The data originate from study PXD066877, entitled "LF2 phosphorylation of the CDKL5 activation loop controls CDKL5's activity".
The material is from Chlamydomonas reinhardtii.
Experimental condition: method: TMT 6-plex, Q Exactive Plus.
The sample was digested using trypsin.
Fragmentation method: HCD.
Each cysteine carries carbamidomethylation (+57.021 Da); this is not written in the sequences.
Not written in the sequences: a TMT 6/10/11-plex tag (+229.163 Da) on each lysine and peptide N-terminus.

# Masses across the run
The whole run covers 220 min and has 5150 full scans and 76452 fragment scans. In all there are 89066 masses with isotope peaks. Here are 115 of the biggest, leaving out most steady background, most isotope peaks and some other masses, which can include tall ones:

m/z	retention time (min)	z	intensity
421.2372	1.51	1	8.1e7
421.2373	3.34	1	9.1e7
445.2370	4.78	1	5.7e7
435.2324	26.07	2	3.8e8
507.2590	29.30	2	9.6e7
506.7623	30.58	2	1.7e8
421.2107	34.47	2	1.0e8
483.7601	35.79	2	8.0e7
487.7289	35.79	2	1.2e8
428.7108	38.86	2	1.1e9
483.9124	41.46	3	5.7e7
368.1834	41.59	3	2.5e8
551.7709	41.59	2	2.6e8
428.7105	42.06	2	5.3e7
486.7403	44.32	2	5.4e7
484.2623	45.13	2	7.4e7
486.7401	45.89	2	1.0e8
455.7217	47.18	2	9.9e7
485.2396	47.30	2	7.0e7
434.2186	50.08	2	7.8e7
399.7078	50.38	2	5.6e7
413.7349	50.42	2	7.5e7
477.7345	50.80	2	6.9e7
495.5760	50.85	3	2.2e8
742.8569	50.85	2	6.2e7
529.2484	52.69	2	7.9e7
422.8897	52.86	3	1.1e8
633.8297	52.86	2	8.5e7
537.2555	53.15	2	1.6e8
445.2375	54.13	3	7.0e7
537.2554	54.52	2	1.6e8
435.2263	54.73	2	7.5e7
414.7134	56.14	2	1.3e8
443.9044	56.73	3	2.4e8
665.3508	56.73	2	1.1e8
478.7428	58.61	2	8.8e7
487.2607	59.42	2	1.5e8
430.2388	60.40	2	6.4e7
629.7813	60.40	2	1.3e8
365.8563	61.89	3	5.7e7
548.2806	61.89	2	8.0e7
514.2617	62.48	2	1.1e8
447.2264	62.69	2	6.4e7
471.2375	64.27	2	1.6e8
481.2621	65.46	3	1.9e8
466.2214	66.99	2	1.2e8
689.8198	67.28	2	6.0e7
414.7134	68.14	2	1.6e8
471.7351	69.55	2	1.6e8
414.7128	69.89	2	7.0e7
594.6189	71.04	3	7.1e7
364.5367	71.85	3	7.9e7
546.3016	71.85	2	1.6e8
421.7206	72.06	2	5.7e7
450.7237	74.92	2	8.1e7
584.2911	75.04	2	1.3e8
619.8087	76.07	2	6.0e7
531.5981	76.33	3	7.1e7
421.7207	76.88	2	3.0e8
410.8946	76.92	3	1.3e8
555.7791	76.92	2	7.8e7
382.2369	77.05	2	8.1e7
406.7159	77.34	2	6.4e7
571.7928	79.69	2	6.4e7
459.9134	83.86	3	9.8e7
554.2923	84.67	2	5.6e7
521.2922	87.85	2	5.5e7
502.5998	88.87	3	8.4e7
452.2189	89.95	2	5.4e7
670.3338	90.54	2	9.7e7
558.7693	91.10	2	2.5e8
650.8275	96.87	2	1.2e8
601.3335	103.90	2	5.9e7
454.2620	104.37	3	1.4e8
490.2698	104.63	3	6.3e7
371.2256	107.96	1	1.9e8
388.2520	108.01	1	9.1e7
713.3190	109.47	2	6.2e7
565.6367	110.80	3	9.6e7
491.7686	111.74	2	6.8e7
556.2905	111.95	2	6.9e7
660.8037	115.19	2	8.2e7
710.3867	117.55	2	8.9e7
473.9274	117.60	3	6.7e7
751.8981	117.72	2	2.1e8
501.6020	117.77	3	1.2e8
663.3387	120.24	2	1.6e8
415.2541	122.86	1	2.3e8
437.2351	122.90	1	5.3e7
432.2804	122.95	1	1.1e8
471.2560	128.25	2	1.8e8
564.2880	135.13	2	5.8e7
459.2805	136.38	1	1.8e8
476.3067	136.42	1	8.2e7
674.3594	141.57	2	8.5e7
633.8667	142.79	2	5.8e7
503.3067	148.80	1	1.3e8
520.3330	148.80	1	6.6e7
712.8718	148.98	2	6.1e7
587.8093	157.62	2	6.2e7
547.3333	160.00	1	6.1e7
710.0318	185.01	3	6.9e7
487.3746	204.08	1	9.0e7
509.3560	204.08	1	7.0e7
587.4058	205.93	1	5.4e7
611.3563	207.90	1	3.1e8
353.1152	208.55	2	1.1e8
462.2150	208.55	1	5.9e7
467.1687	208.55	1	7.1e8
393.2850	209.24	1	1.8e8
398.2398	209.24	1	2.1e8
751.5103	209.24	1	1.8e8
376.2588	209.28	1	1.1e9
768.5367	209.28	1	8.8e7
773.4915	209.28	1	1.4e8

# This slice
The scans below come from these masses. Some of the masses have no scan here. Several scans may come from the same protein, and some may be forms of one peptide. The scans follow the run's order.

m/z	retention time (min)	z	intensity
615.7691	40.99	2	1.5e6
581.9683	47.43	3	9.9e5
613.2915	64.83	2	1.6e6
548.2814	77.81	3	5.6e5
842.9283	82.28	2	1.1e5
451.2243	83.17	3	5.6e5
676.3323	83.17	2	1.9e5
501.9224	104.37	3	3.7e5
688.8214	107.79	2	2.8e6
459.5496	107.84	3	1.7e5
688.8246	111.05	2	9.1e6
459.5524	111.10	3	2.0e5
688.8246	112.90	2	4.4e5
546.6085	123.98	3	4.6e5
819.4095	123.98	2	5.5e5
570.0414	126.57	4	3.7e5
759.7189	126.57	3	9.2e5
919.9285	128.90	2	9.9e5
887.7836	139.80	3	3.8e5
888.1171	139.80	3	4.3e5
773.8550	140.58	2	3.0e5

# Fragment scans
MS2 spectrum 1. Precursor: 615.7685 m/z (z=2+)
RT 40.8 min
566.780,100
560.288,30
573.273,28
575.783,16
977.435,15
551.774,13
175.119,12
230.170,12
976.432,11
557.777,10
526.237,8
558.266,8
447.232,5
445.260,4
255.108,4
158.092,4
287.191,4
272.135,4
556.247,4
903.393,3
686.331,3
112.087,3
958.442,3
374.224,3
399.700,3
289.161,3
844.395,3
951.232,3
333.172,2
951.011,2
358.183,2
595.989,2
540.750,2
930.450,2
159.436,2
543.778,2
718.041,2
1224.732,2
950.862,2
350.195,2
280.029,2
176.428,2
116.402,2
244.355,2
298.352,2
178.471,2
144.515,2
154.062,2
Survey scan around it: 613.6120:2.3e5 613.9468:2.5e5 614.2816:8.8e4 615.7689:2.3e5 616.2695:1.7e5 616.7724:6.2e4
Potential peptides: {"GSADGS[Phospho]GTNR": "near certain"}
From: Nephrocystin 3-like N-terminal domain-containing protein (CHLRE_12g512750v5, A0A2K3D2H6)
Labelled peaks: 112.09 imm(R-NH3); 158.09 y1-NH3; 175.12 y1; 230.17 whole tag; 272.14 y2-NH3; 287.19 b1; 289.16 y2; 374.22 b2; 445.26 b3; 447.23 y4; 560.29 b4; 566.78 prec-H3PO4^2+; 573.27 y6-H3PO4; 686.33 b6-H3PO4; 844.40 b8-H3PO4; 958.44 b9-H3PO4

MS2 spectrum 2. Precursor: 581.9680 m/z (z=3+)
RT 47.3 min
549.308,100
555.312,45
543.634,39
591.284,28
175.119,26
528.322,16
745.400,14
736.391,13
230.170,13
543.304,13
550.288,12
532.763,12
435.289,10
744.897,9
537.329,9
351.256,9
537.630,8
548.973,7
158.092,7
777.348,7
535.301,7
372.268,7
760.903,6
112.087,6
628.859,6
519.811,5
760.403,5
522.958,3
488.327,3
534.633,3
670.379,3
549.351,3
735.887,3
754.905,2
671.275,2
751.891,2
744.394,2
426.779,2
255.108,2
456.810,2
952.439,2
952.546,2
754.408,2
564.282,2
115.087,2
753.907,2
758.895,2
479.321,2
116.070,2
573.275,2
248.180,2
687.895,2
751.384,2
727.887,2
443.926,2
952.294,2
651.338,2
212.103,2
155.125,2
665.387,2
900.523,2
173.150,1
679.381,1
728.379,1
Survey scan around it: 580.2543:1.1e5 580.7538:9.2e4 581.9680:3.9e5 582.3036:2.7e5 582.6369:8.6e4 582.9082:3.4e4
Potential peptides: {"KRGS[Phospho]ADGSGTNR": "very likely"}
From: Nephrocystin 3-like N-terminal domain-containing protein (CHLRE_12g512750v5, A0A2K3D2H6)
Labelled peaks: 112.09 imm(R-NH3); 158.09 y1-NH3; 175.12 y1; 230.17 whole tag; 372.27 b2^2+; 435.29 b4-H3PO4^2+; 528.32 b6-H3PO4^2+; 549.31 prec-H3PO4^3+; 573.28 y6-H2O; 591.28 y6; 628.86 b9-H3PO4^2+; 679.38 b10-H3PO4^2+; 777.35 y8

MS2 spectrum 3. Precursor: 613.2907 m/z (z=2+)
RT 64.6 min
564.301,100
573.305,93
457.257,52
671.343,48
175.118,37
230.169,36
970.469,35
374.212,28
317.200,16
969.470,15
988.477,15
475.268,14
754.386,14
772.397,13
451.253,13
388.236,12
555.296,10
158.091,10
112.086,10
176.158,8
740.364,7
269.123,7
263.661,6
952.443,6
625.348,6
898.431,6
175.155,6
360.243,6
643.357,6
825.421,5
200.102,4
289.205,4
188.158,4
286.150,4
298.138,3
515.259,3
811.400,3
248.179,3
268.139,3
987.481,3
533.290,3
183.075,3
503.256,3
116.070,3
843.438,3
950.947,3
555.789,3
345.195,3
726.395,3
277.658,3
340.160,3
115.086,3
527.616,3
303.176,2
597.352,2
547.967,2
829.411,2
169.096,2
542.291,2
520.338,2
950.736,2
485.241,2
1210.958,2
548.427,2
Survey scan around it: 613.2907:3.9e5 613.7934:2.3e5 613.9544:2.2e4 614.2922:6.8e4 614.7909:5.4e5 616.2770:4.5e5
Potential peptides: {"SAS[Phospho]PAEAQR": "near certain"}
From: non-specific serine/threonine protein kinase (CHLRE_06g278254v5, A0A2K3DPC1)
Labelled peaks: 112.09 imm(R-NH3); 158.09 y1-NH3; 169.10 int PA; 175.12 y1; 200.10 int AQ; 230.17 whole tag; 286.15 y2-NH3; 289.21 a1; 298.14 int PAE; 303.18 y2; 317.20 b1; 360.24 a2; 374.21 y3; 388.24 b2; 457.26 b3-H3PO4; 485.24 y4-H2O; 503.26 y4; 564.30 prec-H3PO4^2+; 625.35 b5-H3PO4; 671.34 y6; 740.36 y7-H3PO4; 754.39 b6-H3PO4; 811.40 y8-H3PO4; 825.42 b7-H3PO4

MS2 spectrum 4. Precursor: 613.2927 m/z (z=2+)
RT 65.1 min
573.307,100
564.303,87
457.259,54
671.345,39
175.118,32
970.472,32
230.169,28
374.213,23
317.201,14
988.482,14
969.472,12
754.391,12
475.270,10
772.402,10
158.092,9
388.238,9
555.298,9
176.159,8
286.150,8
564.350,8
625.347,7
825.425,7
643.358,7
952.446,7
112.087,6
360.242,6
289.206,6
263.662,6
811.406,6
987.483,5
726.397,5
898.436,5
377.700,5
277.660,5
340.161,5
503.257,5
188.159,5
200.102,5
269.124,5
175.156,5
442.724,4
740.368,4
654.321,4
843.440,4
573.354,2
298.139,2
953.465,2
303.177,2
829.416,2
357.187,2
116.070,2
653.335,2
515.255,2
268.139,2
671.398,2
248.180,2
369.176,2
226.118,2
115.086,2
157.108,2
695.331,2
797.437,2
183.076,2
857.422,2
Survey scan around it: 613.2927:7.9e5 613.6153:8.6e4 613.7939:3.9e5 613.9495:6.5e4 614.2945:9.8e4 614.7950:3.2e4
The same precursor as scan 3. The peaks in common include scan 3's b1, b2, y1, y2, y3, y4 and y6.
Potential peptides: {"SAS[Phospho]PAEAQR": "near certain"}
From: non-specific serine/threonine protein kinase (CHLRE_06g278254v5, A0A2K3DPC1)
Labelled peaks: 112.09 imm(R-NH3); 157.11 y1-H2O; 158.09 y1-NH3; 175.12 y1; 200.10 int AQ; 230.17 whole tag; 286.15 y2-NH3; 289.21 a1; 298.14 int PAE; 303.18 y2; 317.20 b1; 357.19 y3-NH3; 360.24 a2; 369.18 int PAEA; 374.21 y3; 388.24 b2; 457.26 b3-H3PO4; 503.26 y4; 564.30 prec-H3PO4^2+; 625.35 b5-H3PO4; 653.34 y6-H2O; 654.32 y6-NH3; 671.35 y6; 740.37 y7-H3PO4; 754.39 b6-H3PO4; 811.41 y8-H3PO4; 825.43 b7-H3PO4

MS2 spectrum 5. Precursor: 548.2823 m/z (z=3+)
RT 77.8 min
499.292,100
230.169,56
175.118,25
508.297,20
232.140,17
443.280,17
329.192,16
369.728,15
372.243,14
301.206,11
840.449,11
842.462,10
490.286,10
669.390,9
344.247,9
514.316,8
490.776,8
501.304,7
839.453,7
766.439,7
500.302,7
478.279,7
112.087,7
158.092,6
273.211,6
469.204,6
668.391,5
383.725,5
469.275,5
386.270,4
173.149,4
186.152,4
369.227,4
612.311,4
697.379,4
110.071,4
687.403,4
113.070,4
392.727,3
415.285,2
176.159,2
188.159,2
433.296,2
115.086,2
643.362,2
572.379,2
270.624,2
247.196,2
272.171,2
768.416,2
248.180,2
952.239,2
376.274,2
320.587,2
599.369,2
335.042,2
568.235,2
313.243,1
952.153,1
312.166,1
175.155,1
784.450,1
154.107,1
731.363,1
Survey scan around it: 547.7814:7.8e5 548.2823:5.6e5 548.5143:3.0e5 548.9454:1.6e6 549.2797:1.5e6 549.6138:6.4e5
Potential peptides: {"AAAAPS[Phospho]APAPAPWR": "toss-up"}
From: Uncharacterized protein (CHLRE_16g648850v5, A0A2K3CSQ6), if the peptide is right
Labelled peaks: 112.09 imm(R-NH3); 158.09 y1-NH3; 175.12 y1; 230.17 whole tag; 273.21 a1; 301.21 b1; 344.25 a2; 372.24 b2; 415.29 a3; 443.28 b3; 514.32 b4; 697.38 y6

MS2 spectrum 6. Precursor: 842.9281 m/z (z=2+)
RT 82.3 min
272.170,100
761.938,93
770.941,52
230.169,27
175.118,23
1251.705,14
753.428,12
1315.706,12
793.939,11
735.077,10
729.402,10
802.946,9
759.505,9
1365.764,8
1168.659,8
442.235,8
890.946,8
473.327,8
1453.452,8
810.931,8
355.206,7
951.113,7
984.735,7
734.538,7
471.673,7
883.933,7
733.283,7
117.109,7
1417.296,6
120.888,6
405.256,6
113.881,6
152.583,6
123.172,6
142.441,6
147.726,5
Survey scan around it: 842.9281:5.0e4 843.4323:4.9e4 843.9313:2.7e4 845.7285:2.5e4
Potential peptides: not identified

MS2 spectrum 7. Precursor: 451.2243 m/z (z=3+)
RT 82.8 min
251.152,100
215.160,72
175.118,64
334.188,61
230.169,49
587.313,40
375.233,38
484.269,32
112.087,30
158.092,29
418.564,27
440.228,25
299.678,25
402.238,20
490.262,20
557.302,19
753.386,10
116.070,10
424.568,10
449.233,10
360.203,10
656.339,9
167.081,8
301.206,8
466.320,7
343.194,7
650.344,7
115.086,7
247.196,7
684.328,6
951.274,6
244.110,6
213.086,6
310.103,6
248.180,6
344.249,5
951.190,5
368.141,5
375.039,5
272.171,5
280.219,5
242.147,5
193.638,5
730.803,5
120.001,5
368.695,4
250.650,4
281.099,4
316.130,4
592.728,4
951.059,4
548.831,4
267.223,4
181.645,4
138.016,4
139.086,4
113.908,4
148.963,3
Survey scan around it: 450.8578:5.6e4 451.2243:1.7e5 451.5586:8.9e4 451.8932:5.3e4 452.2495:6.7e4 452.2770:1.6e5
Potential peptides: {"RDPS[Phospho]PDLSR": "near certain"}
From: Uncharacterized protein (CHLRE_13g562100v5, A0A2K3CZ02)
Labelled peaks: 112.09 imm(R-NH3); 158.09 y1-NH3; 175.12 y1; 193.64 b1^2+; 213.09 int DP; 230.17 whole tag; 242.15 b2-H2O^2+; 251.15 b2^2+; 299.68 b3^2+; 334.19 b4-H3PO4^2+; 375.23 y3; 418.56 prec-H3PO4^3+; 440.23 b6-H3PO4^2+; 484.27 b2-NH3; 490.26 y4; 587.31 y5; 656.34 y6-H3PO4; 753.39 y7-H3PO4

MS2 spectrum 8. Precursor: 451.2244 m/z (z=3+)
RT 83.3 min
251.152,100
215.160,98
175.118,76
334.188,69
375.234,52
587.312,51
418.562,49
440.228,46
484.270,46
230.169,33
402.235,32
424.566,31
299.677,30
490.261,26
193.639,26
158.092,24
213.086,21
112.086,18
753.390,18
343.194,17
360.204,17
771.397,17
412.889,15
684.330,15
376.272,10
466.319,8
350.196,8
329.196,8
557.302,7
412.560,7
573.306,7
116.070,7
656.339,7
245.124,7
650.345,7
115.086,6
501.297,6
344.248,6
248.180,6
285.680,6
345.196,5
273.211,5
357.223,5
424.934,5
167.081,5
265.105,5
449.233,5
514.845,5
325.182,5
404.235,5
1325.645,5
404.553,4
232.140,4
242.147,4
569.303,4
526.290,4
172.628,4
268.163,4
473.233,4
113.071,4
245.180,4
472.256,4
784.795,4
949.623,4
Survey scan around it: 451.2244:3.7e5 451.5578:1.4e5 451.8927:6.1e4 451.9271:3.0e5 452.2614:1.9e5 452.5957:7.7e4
The same precursor as scan 7. Shared peaks include that scan's b1^2+, b2^2+, b3^2+, y1, y3, y4 and y5.
Potential peptides: {"RDPS[Phospho]PDLSR": "near certain"}
From: Uncharacterized protein (CHLRE_13g562100v5, A0A2K3CZ02)
Labelled peaks: 112.09 imm(R-NH3); 158.09 y1-NH3; 175.12 y1; 193.64 b1^2+; 213.09 int DP; 230.17 whole tag; 242.15 b2-H2O^2+; 245.12 y2-NH3; 251.15 b2^2+; 299.68 b3^2+; 334.19 b4-H3PO4^2+; 357.22 y3-H2O; 375.23 y3; 418.56 prec-H3PO4^3+; 440.23 b6-H3PO4^2+; 473.23 y4-NH3; 484.27 b2-NH3; 490.26 y4; 501.30 b2; 569.30 y5-H2O; 587.31 y5; 656.34 y6-H3PO4; 753.39 y7-H3PO4

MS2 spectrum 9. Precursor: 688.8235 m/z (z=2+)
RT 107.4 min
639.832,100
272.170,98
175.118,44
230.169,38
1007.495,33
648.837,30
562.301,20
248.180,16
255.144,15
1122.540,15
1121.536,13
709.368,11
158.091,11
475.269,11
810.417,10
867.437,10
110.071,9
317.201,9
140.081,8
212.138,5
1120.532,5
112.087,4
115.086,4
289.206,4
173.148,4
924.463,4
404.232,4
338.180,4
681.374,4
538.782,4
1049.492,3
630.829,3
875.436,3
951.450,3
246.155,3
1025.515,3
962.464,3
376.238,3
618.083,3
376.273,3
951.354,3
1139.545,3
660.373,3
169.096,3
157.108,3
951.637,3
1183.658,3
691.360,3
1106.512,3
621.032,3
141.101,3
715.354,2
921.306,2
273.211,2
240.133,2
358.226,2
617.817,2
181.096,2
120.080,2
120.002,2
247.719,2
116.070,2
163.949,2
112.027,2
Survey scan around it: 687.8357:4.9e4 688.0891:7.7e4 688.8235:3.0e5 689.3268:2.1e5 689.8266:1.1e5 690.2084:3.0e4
Potential peptides: {"SSASFTGGT[Phospho]PR": "near certain"}
From: Uncharacterized protein (CHLRE_13g562100v5, A0A2K3CZ02)
Labelled peaks: 112.09 imm(R-NH3); 120.08 imm(F); 157.11 y1-H2O; 158.09 y1-NH3; 175.12 y1; 230.17 whole tag; 255.14 y2-NH3; 272.17 y2; 289.21 a1; 317.20 b1; 376.24 a2; 404.23 b2; 475.27 b3; 562.30 b4; 639.83 prec-H3PO4^2+; 681.37 a5; 691.36 b5-H2O; 709.37 b5; 810.42 b6; 867.44 b7; 875.44 y9-H3PO4; 924.46 b8; 962.46 y10-H3PO4; 1007.50 b9-H3PO4

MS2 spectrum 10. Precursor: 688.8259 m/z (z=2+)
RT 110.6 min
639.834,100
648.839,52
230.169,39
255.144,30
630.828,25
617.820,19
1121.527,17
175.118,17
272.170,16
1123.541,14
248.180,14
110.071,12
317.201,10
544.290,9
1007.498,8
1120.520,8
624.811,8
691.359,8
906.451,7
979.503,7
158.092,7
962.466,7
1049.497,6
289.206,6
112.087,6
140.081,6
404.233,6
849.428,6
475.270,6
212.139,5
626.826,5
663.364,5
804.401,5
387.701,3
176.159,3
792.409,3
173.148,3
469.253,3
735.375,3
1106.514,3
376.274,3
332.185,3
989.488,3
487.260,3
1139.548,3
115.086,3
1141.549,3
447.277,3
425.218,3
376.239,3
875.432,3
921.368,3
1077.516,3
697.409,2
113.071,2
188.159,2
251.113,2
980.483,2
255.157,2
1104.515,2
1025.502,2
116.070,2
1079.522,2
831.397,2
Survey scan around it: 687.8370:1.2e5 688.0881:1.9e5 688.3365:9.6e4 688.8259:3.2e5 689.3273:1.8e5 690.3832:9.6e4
Same precursor as scan 9, but 3 min later. A modification may sit on another residue here, which would move the fragments between the two sites. Shared peaks include scan 9's b1, b2, b3, y1 and y2.
Potential peptides: {"SSAS[Phospho]FTGGTPR": "near certain"}
From: Uncharacterized protein (CHLRE_13g562100v5, A0A2K3CZ02)
Labelled peaks: 112.09 imm(R-NH3); 158.09 y1-NH3; 175.12 y1; 230.17 whole tag; 255.14 y2-NH3; 272.17 y2; 289.21 a1; 317.20 b1; 376.24 a2; 404.23 b2; 447.28 a3; 469.25 y5-H2O; 475.27 b3; 487.26 y5; 544.29 b4-H3PO4; 639.83 prec-H3PO4^2+; 691.36 b5-H3PO4; 735.38 y7; 792.41 b6-H3PO4; 804.40 y8-H3PO4; 849.43 b7-H3PO4; 875.43 y9-H3PO4; 906.45 b8-H3PO4; 962.47 y10-H3PO4; 1007.50 b9-H3PO4

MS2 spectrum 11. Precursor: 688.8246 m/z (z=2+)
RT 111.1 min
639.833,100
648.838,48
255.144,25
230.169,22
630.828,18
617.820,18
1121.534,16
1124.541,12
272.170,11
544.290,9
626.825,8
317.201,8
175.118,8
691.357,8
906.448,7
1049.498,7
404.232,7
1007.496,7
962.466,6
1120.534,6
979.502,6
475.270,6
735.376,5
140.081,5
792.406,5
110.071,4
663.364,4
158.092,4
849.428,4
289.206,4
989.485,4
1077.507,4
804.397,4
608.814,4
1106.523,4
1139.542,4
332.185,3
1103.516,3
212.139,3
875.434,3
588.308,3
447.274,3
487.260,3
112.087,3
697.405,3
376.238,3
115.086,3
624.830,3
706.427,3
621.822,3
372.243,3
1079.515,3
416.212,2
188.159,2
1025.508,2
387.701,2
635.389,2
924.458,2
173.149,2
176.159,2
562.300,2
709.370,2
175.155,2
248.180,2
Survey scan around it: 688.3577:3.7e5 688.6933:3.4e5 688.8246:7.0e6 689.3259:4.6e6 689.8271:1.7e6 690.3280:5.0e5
The same precursor as scan 9, but 4 min later. A modification may sit on another residue here, which would move the fragments between the two sites. Shared peaks include scan 9's b1, b2, b3, y1 and y2.
Potential peptides: {"SSAS[Phospho]FTGGTPR": "very likely", "SSASFT[Phospho]GGTPR": "long shot"}
These differ only in where the modification sits.
From: Uncharacterized protein (CHLRE_13g562100v5, A0A2K3CZ02)
Labelled peaks for the first candidate: 112.09 imm(R-NH3); 158.09 y1-NH3; 175.12 y1; 230.17 whole tag; 255.14 y2-NH3; 272.17 y2; 289.21 a1; 317.20 b1; 376.24 a2; 404.23 b2; 447.27 a3; 475.27 b3; 487.26 y5; 544.29 b4-H3PO4; 588.31 y6; 639.83 prec-H3PO4^2+; 691.36 b5-H3PO4; 735.38 y7; 792.41 b6-H3PO4; 804.40 y8-H3PO4; 849.43 b7-H3PO4; 875.43 y9-H3PO4; 906.45 b8-H3PO4; 962.47 y10-H3PO4; 1007.50 b9-H3PO4

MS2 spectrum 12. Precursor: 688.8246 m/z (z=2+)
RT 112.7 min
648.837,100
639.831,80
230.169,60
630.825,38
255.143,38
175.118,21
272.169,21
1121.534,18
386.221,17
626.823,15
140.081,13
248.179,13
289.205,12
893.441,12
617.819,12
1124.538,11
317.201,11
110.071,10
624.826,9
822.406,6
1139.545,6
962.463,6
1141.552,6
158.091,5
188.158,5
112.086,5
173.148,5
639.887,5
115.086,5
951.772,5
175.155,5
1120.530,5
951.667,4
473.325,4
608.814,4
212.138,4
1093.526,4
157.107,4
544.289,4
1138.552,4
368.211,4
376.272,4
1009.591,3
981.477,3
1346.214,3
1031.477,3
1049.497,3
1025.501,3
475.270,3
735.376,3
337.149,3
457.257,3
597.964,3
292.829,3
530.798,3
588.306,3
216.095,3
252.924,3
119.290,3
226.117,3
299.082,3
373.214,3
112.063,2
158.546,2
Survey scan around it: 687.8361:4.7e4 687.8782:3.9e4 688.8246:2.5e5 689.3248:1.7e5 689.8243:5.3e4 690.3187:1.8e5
Same precursor as scan 11, but 2 min later. A modification may sit on another residue here, which would move the fragments between the two sites. The peaks in common include that scan's b1, y1, y2, y6 and y7.
Potential peptides: {"SS[Phospho]ASFTGGTPR": "near certain"}
From: Uncharacterized protein (CHLRE_13g562100v5, A0A2K3CZ02)
Labelled peaks: 112.09 imm(R-NH3); 157.11 y1-H2O; 158.09 y1-NH3; 175.12 y1; 216.10 int TGG; 230.17 whole tag; 255.14 y2-NH3; 272.17 y2; 289.21 a1; 317.20 b1; 373.21 y3; 386.22 b2-H3PO4; 457.26 b3-H3PO4; 544.29 b4-H3PO4; 588.31 y6; 639.83 prec-H3PO4^2+; 735.38 y7; 822.41 y8; 893.44 y9; 962.46 y10-H3PO4

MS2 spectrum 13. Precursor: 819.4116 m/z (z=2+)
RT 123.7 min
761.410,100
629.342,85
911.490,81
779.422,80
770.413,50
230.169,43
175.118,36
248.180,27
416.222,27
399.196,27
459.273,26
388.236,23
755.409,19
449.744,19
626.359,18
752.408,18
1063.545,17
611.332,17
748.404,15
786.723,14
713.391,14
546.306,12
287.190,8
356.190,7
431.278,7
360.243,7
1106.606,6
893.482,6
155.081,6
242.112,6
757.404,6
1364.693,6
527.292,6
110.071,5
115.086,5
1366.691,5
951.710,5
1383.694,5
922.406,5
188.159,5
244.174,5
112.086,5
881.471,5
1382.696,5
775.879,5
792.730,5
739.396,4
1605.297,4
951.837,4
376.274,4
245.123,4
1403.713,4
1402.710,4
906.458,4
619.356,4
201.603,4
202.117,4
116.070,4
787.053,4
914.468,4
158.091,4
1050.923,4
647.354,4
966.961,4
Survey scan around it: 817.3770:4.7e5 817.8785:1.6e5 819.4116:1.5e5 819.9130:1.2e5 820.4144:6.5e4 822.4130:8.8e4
Potential peptides: {"GTAST[Phospho]PTSPLPGSR": "near certain"}
From: Uncharacterized protein (CHLRE_13g562100v5, A0A2K3CZ02)
Labelled peaks: 112.09 imm(R-NH3); 155.08 int PG; 158.09 y1-NH3; 175.12 y1; 230.17 whole tag; 242.11 int PGS; 245.12 y2-NH3; 287.19 b1; 360.24 a2; 388.24 b2; 399.20 y4-NH3; 416.22 y4; 431.28 a3; 459.27 b3; 546.31 b4; 626.36 y6; 629.34 b5-H3PO4; 713.39 y7; 770.41 prec-H3PO4^2+; 893.48 y9-H2O; 911.49 y9; 914.47 b8-H3PO4

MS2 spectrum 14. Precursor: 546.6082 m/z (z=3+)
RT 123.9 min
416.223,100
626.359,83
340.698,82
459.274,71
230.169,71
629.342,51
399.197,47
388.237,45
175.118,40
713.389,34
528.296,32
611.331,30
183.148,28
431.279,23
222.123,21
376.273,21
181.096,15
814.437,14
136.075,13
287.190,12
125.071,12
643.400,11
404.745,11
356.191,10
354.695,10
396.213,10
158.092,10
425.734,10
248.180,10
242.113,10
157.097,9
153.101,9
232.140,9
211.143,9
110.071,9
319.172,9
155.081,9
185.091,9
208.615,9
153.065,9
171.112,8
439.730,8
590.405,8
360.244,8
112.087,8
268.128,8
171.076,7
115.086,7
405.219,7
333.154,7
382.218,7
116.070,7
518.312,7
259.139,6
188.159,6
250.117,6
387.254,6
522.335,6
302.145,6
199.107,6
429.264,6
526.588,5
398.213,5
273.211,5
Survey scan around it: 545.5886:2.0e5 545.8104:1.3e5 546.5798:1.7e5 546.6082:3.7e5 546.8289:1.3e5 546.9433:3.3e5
Same neutral mass as scan 13, at another charge and at about the same time. Shared peaks include scan 13's b1, b2, b3, y1, y4, y6 and y7.
Potential peptides: {"GTAST[Phospho]PTSPLPGSR": "toss-up", "GTAS[Phospho]TPTSPLPGSR": "long shot"}
These differ only in where the modification sits.
From: Uncharacterized protein (CHLRE_13g562100v5, A0A2K3CZ02)
Labelled peaks for the first candidate: 112.09 imm(R-NH3); 155.08 int PG; 157.10 int SP-CO; 158.09 y1-NH3; 171.11 int PT-CO; 175.12 y1; 181.10 int PT-H2O; 183.15 int PL-CO; 185.09 int SP; 199.11 int PT; 208.62 y4^2+; 211.14 int PL; 230.17 whole tag; 242.11 int PGS; 287.19 b1; 302.15 y3-NH3; 319.17 y3; 360.24 a2; 388.24 b2; 398.21 y4-H2O; 399.20 y4-NH3; 416.22 y4; 431.28 a3; 459.27 b3; 528.30 b4-H2O; 626.36 y6; 629.34 b5-H3PO4; 713.39 y7; 814.44 y8

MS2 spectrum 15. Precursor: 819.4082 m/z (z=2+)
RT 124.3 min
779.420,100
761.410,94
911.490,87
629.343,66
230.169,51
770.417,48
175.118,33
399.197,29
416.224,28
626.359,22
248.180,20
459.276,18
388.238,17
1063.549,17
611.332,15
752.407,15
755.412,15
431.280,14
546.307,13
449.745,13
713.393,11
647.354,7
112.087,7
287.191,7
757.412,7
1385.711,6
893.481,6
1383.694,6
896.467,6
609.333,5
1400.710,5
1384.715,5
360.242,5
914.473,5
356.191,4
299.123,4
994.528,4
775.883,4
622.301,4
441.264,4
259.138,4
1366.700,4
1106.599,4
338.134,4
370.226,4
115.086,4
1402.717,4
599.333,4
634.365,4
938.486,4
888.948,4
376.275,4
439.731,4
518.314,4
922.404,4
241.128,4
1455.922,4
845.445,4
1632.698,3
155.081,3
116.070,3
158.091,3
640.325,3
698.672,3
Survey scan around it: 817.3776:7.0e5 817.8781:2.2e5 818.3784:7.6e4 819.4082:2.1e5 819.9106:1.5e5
The same precursor as scan 13. The peaks in common include that scan's b2, b3, b4, y1, y4, y6, y7 and y9.
Potential peptides: {"GTAST[Phospho]PTSPLPGSR": "very likely"}
From: Uncharacterized protein (CHLRE_13g562100v5, A0A2K3CZ02)
Labelled peaks: 112.09 imm(R-NH3); 155.08 int PG; 158.09 y1-NH3; 175.12 y1; 230.17 whole tag; 287.19 b1; 360.24 a2; 370.23 b2-H2O; 388.24 b2; 399.20 y4-NH3; 416.22 y4; 431.28 a3; 441.26 b3-H2O; 459.28 b3; 518.31 a4; 546.31 b4; 609.33 y6-NH3; 626.36 y6; 629.34 b5-H3PO4; 713.39 y7; 770.42 prec-H3PO4^2+; 893.48 y9-H2O; 911.49 y9; 914.47 b8-H3PO4; 994.53 y10-H3PO4

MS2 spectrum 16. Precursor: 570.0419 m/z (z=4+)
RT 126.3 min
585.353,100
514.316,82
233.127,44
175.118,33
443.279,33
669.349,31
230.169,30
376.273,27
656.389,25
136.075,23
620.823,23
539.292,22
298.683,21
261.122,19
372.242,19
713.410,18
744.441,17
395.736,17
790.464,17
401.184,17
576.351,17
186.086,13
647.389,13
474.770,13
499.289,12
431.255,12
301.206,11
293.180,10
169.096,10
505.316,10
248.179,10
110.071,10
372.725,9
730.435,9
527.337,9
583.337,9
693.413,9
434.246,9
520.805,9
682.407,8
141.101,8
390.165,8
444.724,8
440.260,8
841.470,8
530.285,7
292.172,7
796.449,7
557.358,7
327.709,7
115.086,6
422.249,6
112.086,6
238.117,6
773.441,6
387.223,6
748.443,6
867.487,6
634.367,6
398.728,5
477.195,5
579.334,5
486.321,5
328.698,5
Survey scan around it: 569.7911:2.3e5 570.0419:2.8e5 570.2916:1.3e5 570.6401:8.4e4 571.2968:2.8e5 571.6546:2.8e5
Potential peptides: {"AAAAAAGQPY[Phospho]ESAPPSPVRR picked at isotope +1": "very likely"}
From: Uncharacterized protein (CHLRE_06g275950v5, A0A2K3DNN1)
Labelled peaks: 112.09 imm(R-NH3); 136.08 imm(Y); 141.10 int AP-CO; 169.10 int AP; 175.12 y1; 186.09 int GQ; 230.17 whole tag; 298.68 y5-H2O^2+; 301.21 b1; 372.24 b2; 395.74 y7-H2O^2+; 431.26 y8-H2O^2+; 440.26 y8^2+; 443.28 b3; 474.77 y9-H2O^2+; 486.32 a4; 514.32 b4; 527.34 y4; 539.29 y10-H2O^2+; 557.36 a5; 585.35 b5; 634.37 int PPSPVR; 656.39 b6; 693.41 y6-H2O; 713.41 b7; 790.46 y7-H2O; 841.47 b8

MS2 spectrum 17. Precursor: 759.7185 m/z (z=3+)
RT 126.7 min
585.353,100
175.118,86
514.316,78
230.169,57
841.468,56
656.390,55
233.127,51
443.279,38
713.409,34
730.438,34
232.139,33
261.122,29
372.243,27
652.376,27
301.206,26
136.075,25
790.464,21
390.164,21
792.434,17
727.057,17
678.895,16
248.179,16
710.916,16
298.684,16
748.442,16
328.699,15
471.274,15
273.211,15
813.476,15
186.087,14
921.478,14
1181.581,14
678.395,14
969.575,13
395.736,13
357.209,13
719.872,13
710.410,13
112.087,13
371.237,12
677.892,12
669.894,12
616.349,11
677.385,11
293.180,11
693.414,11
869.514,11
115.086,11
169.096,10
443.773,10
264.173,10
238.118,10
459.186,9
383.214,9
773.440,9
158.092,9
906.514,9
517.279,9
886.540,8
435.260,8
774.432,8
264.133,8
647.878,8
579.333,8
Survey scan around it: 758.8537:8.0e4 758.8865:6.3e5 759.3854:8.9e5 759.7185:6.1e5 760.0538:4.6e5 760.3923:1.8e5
Potential peptides: {"AAAAAAGQPY[Phospho]ESAPPSPVRR picked at isotope +1": "very likely"}
From: Uncharacterized protein (CHLRE_06g275950v5, A0A2K3DNN1)
Labelled peaks: 112.09 imm(R-NH3); 136.08 imm(Y); 158.09 y1-NH3; 169.10 int AP; 175.12 y1; 186.09 int GQ; 230.17 whole tag; 264.17 y4^2+; 273.21 a1; 298.68 y5-H2O^2+; 301.21 b1; 372.24 b2; 395.74 y7-H2O^2+; 443.28 b3; 514.32 b4; 585.35 b5; 656.39 b6; 693.41 y6-H2O; 713.41 b7; 790.46 y7-H2O; 813.48 a8; 841.47 b8

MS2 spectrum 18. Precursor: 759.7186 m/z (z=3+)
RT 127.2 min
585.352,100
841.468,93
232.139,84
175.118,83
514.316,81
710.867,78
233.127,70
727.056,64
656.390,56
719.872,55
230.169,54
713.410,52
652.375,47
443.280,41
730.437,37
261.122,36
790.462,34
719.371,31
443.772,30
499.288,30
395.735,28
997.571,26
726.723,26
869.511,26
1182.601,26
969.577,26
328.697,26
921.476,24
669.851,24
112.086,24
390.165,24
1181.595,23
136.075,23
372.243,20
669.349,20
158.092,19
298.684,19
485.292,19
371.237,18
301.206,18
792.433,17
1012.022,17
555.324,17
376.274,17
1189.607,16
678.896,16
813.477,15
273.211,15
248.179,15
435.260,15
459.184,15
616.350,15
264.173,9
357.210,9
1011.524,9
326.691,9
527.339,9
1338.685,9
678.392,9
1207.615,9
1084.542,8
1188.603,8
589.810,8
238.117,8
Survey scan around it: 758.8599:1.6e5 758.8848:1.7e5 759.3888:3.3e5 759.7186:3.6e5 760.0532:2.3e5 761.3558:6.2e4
Potential peptides: {"AAAAAAGQPY[Phospho]ESAPPSPVRR picked at isotope +1": "very likely"}
From: Uncharacterized protein (CHLRE_06g275950v5, A0A2K3DNN1)
Labelled peaks: 112.09 imm(R-NH3); 136.08 imm(Y); 158.09 y1-NH3; 175.12 y1; 230.17 whole tag; 264.17 y4^2+; 273.21 a1; 298.68 y5-H2O^2+; 301.21 b1; 372.24 b2; 395.74 y7-H2O^2+; 443.28 b3; 514.32 b4; 527.34 y4; 585.35 b5; 656.39 b6; 713.41 b7; 726.72 prec-H3PO4^3+; 727.06 prec-H3PO4^3+ isotope; 790.46 y7-H2O; 813.48 a8; 841.47 b8

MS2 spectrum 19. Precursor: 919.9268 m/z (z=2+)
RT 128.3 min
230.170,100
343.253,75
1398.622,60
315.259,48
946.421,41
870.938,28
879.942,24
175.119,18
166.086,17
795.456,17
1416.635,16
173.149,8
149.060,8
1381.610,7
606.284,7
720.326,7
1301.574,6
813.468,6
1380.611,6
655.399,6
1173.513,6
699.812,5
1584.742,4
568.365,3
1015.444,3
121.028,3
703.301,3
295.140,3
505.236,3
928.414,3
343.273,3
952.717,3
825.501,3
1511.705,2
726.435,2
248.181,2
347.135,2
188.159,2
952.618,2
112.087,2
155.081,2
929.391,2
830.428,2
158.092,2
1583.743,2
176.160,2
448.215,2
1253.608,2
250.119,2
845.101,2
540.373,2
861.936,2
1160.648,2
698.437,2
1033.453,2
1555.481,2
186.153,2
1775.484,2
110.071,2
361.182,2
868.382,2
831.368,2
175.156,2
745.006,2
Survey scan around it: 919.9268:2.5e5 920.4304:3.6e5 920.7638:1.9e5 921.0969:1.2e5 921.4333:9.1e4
Potential peptides: {"LPGASAS[Phospho]PENTGSGER": "near certain"}
From: Nephrocystin 3-like N-terminal domain-containing protein (CHLRE_12g512750v5, A0A2K3D2H6)
Labelled peaks: 112.09 imm(R-NH3); 155.08 int PG; 158.09 y1-NH3; 175.12 y1; 230.17 whole tag; 315.26 a1; 343.25 b1; 361.18 y3; 448.22 y4; 505.24 y5; 540.37 a4; 568.37 b4; 606.28 y6; 655.40 b5; 698.44 a6; 699.81 y15-H3PO4^2+; 703.30 y7-NH3; 720.33 y7; 726.44 b6; 795.46 b7-H3PO4; 870.94 prec-H3PO4^2+; 928.41 y9-H2O; 929.39 y9-NH3; 946.42 y9; 1015.44 y10-H3PO4; 1173.51 y12-H3PO4; 1301.57 y14-H3PO4; 1398.62 y15-H3PO4

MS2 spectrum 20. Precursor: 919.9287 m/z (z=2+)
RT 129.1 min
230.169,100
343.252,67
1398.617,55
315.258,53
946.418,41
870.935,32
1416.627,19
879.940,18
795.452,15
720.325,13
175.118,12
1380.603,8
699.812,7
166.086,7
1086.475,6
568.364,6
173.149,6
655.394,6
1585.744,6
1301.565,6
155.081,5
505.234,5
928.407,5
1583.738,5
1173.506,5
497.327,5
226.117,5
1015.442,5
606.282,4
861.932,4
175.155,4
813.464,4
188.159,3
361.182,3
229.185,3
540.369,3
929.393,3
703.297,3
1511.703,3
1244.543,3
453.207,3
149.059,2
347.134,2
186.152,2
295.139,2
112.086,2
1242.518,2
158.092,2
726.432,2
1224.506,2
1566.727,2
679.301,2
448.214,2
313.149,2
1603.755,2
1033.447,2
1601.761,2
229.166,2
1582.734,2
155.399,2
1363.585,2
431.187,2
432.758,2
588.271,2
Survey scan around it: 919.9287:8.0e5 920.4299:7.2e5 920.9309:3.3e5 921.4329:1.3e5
The same precursor as scan 19. Recurring here: that scan's b6, y1, y3, y4, y5, y6, y7 and y9.
Potential peptides: {"LPGASAS[Phospho]PENTGSGER": "near certain"}
From: Nephrocystin 3-like N-terminal domain-containing protein (CHLRE_12g512750v5, A0A2K3D2H6)
Labelled peaks: 112.09 imm(R-NH3); 155.08 int PG; 158.09 y1-NH3; 175.12 y1; 226.12 int PGA; 230.17 whole tag; 313.15 int PGAS; 315.26 a1; 343.25 b1; 361.18 y3; 431.19 y4-NH3; 448.21 y4; 497.33 b3; 505.23 y5; 540.37 a4; 568.36 b4; 588.27 y6-H2O; 606.28 y6; 655.39 b5; 699.81 y15-H3PO4^2+; 703.30 y7-NH3; 720.33 y7; 726.43 b6; 795.45 b7-H3PO4; 870.94 prec-H3PO4^2+; 928.41 y9-H2O; 929.39 y9-NH3; 946.42 y9; 1015.44 y10-H3PO4; 1086.48 y11-H3PO4; 1173.51 y12-H3PO4; 1244.54 y13-H3PO4; 1301.57 y14-H3PO4; 1398.62 y15-H3PO4

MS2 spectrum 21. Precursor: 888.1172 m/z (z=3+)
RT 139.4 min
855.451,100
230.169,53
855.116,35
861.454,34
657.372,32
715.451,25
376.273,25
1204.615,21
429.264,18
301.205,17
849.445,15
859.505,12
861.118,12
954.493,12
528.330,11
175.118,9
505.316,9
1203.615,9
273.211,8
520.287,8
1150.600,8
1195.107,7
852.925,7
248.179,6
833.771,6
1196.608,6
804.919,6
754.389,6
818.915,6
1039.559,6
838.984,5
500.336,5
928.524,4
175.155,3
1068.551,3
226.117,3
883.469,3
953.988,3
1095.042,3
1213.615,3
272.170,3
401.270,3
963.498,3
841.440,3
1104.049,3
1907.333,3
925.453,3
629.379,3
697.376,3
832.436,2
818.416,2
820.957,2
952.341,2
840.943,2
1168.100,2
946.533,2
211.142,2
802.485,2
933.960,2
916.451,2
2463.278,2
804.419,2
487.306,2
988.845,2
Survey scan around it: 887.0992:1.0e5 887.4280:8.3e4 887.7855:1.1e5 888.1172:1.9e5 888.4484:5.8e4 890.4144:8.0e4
Potential peptides: {"AQVEPERQPQNES[Phospho]GSPLEK picked at isotope +1": "near certain"}
From: Nephrocystin 3-like N-terminal domain-containing protein (CHLRE_12g512750v5, A0A2K3D2H6)
Labelled peaks: 230.17 whole tag; 273.21 a1; 301.21 b1; 376.27 y1; 401.27 a2; 429.26 b2; 487.31 y2-H2O; 500.34 a3; 505.32 y2; 520.29 b7^2+; 528.33 b3; 629.38 a4; 657.37 b4; 715.45 y4; 802.49 y5; 818.42 b12^2+; 818.92 b12^2+ isotope; 840.94 y13-H3PO4^2+; 841.44 y13-H3PO4^2+ isotope; 852.93 b13-H3PO4^2+; 855.12 prec-H3PO4^3+; 855.45 prec-H3PO4^3+ isotope; 859.51 y6; 883.47 b6; 928.52 y7-H3PO4; 953.99 y15-H3PO4^2+; 954.49 y15-H3PO4^2+ isotope; 1039.56 b7; 1150.60 b8-NH3

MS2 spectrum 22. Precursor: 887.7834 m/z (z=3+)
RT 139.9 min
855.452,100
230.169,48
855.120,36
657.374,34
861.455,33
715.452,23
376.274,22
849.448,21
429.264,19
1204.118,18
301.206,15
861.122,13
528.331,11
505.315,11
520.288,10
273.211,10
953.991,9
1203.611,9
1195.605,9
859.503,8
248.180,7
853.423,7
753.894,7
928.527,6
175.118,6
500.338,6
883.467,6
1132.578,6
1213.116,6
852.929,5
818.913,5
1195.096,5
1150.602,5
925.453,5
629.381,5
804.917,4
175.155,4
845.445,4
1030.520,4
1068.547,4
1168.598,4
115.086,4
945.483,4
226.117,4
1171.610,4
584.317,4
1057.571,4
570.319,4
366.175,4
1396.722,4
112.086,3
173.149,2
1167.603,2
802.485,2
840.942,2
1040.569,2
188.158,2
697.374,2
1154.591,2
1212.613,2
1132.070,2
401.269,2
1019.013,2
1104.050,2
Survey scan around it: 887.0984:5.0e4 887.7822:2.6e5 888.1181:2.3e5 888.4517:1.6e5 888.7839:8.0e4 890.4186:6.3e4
Potential peptides: {"AQVEPERQPQNES[Phospho]GSPLEK": "near certain"}
From: Nephrocystin 3-like N-terminal domain-containing protein (CHLRE_12g512750v5, A0A2K3D2H6)
Labelled peaks: 112.09 imm(R-NH3); 226.12 int QP; 230.17 whole tag; 273.21 a1; 301.21 b1; 376.27 y1; 401.27 a2; 429.26 b2; 500.34 a3; 505.32 y2; 520.29 b7^2+; 528.33 b3; 584.32 b8^2+; 629.38 a4; 657.37 b4; 715.45 y4; 753.89 b11^2+; 802.49 y5; 840.94 y13-H3PO4^2+; 852.93 b13-H3PO4^2+; 855.12 prec-H3PO4^3+; 855.45 prec-H3PO4^3+ isotope; 859.50 y6; 883.47 b6; 928.53 y7-H3PO4; 953.99 y15-H3PO4^2+; 1057.57 y8-H3PO4; 1132.07 y18-H3PO4^2+; 1150.60 b8-NH3; 1171.61 y9-H3PO4; 1396.72 y11-H3PO4

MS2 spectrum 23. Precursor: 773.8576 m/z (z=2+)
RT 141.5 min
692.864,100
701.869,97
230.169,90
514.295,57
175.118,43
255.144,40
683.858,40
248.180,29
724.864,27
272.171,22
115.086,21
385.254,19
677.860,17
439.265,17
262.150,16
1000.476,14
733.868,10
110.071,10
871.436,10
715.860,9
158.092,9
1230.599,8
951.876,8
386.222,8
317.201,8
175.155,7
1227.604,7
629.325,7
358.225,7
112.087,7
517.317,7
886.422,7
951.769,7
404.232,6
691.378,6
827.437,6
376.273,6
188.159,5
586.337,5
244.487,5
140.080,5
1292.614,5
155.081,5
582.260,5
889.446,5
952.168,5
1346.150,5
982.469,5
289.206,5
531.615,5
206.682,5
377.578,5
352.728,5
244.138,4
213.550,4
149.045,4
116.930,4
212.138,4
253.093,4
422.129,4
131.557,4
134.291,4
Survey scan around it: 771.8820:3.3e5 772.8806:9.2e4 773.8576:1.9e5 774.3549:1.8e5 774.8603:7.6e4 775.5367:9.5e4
Potential peptides: {"SSLS[Phospho]SM[Oxidation]DEIPR": "likely", "SSLSS[Phospho]M[Oxidation]DEIPR": "long shot"}
These differ only in where the modification sits.
From: Nephrocystin 3-like N-terminal domain-containing protein (CHLRE_12g512750v5, A0A2K3D2H6)
Labelled peaks for the first candidate: 112.09 imm(R-NH3); 158.09 y1-NH3; 175.12 y1; 230.17 whole tag; 255.14 y2-NH3; 272.17 y2; 289.21 a1; 317.20 b1; 385.25 y3; 386.22 b2-H2O; 404.23 b2; 514.30 y4; 517.32 b3; 586.34 b4-H3PO4; 629.33 y5; 724.86 prec-H3PO4^2+

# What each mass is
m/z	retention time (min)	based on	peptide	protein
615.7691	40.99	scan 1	GSADGS[Phospho]GTNR	Nephrocystin 3-like N-terminal domain-containing protein (A0A2K3D2H6)
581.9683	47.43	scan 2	KRGS[Phospho]ADGSGTNR	Nephrocystin 3-like N-terminal domain-containing protein (A0A2K3D2H6)
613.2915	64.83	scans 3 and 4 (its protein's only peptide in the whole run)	SAS[Phospho]PAEAQR	non-specific serine/threonine protein kinase (A0A2K3DPC1) (rests on one peptide)
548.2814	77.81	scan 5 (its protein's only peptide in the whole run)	AAAAPS[Phospho]APAPAPWR (only a guess)	Uncharacterized protein (A0A2K3CSQ6), if the peptide is right (rests on one peptide)
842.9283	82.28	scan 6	unlabelled	-
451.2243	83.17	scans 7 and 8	RDPS[Phospho]PDLSR	Uncharacterized protein (A0A2K3CZ02)
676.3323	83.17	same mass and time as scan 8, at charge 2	RDPS[Phospho]PDLSR	Uncharacterized protein (A0A2K3CZ02)
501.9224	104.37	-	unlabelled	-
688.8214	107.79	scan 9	SSASFTGGT[Phospho]PR	Uncharacterized protein (A0A2K3CZ02)
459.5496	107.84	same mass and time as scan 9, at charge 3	SSASFTGGT[Phospho]PR	Uncharacterized protein (A0A2K3CZ02)
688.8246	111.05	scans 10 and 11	SSAS[Phospho]FTGGTPR	Uncharacterized protein (A0A2K3CZ02)
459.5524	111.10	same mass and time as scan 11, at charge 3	SSAS[Phospho]FTGGTPR (site uncertain)	Uncharacterized protein (A0A2K3CZ02)
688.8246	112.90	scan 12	SS[Phospho]ASFTGGTPR	Uncharacterized protein (A0A2K3CZ02)
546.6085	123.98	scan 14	GTAST[Phospho]PTSPLPGSR (site uncertain)	Uncharacterized protein (A0A2K3CZ02)
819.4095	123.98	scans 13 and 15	GTAST[Phospho]PTSPLPGSR	Uncharacterized protein (A0A2K3CZ02)
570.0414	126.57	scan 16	AAAAAAGQPY[Phospho]ESAPPSPVRR picked at isotope +1	Uncharacterized protein (A0A2K3DNN1)
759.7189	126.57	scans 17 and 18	AAAAAAGQPY[Phospho]ESAPPSPVRR picked at isotope +1	Uncharacterized protein (A0A2K3DNN1)
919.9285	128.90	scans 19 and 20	LPGASAS[Phospho]PENTGSGER	Nephrocystin 3-like N-terminal domain-containing protein (A0A2K3D2H6)
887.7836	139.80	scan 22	AQVEPERQPQNES[Phospho]GSPLEK	Nephrocystin 3-like N-terminal domain-containing protein (A0A2K3D2H6)
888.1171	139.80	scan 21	AQVEPERQPQNES[Phospho]GSPLEK picked at isotope +1	Nephrocystin 3-like N-terminal domain-containing protein (A0A2K3D2H6)
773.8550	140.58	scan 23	SSLS[Phospho]SM[Oxidation]DEIPR (site uncertain)	Nephrocystin 3-like N-terminal domain-containing protein (A0A2K3D2H6)

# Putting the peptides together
- Scans 1, 2, 19, 20, 21, 22 and 23: 5 peptides of Nephrocystin 3-like N-terminal domain-containing protein (CHLRE_12g512750v5, A0A2K3D2H6). These scans cover residues 11-29, 131-142, 802-817 and 2007-2017 of its 2079 residues.
- Scans 7, 8, 9, 10, 11, 12, 13, 14 and 15: 3 peptides of Uncharacterized protein (CHLRE_13g562100v5, A0A2K3CZ02). These scans cover residues 7-15, 238-251 and 404-414 of its 448 residues.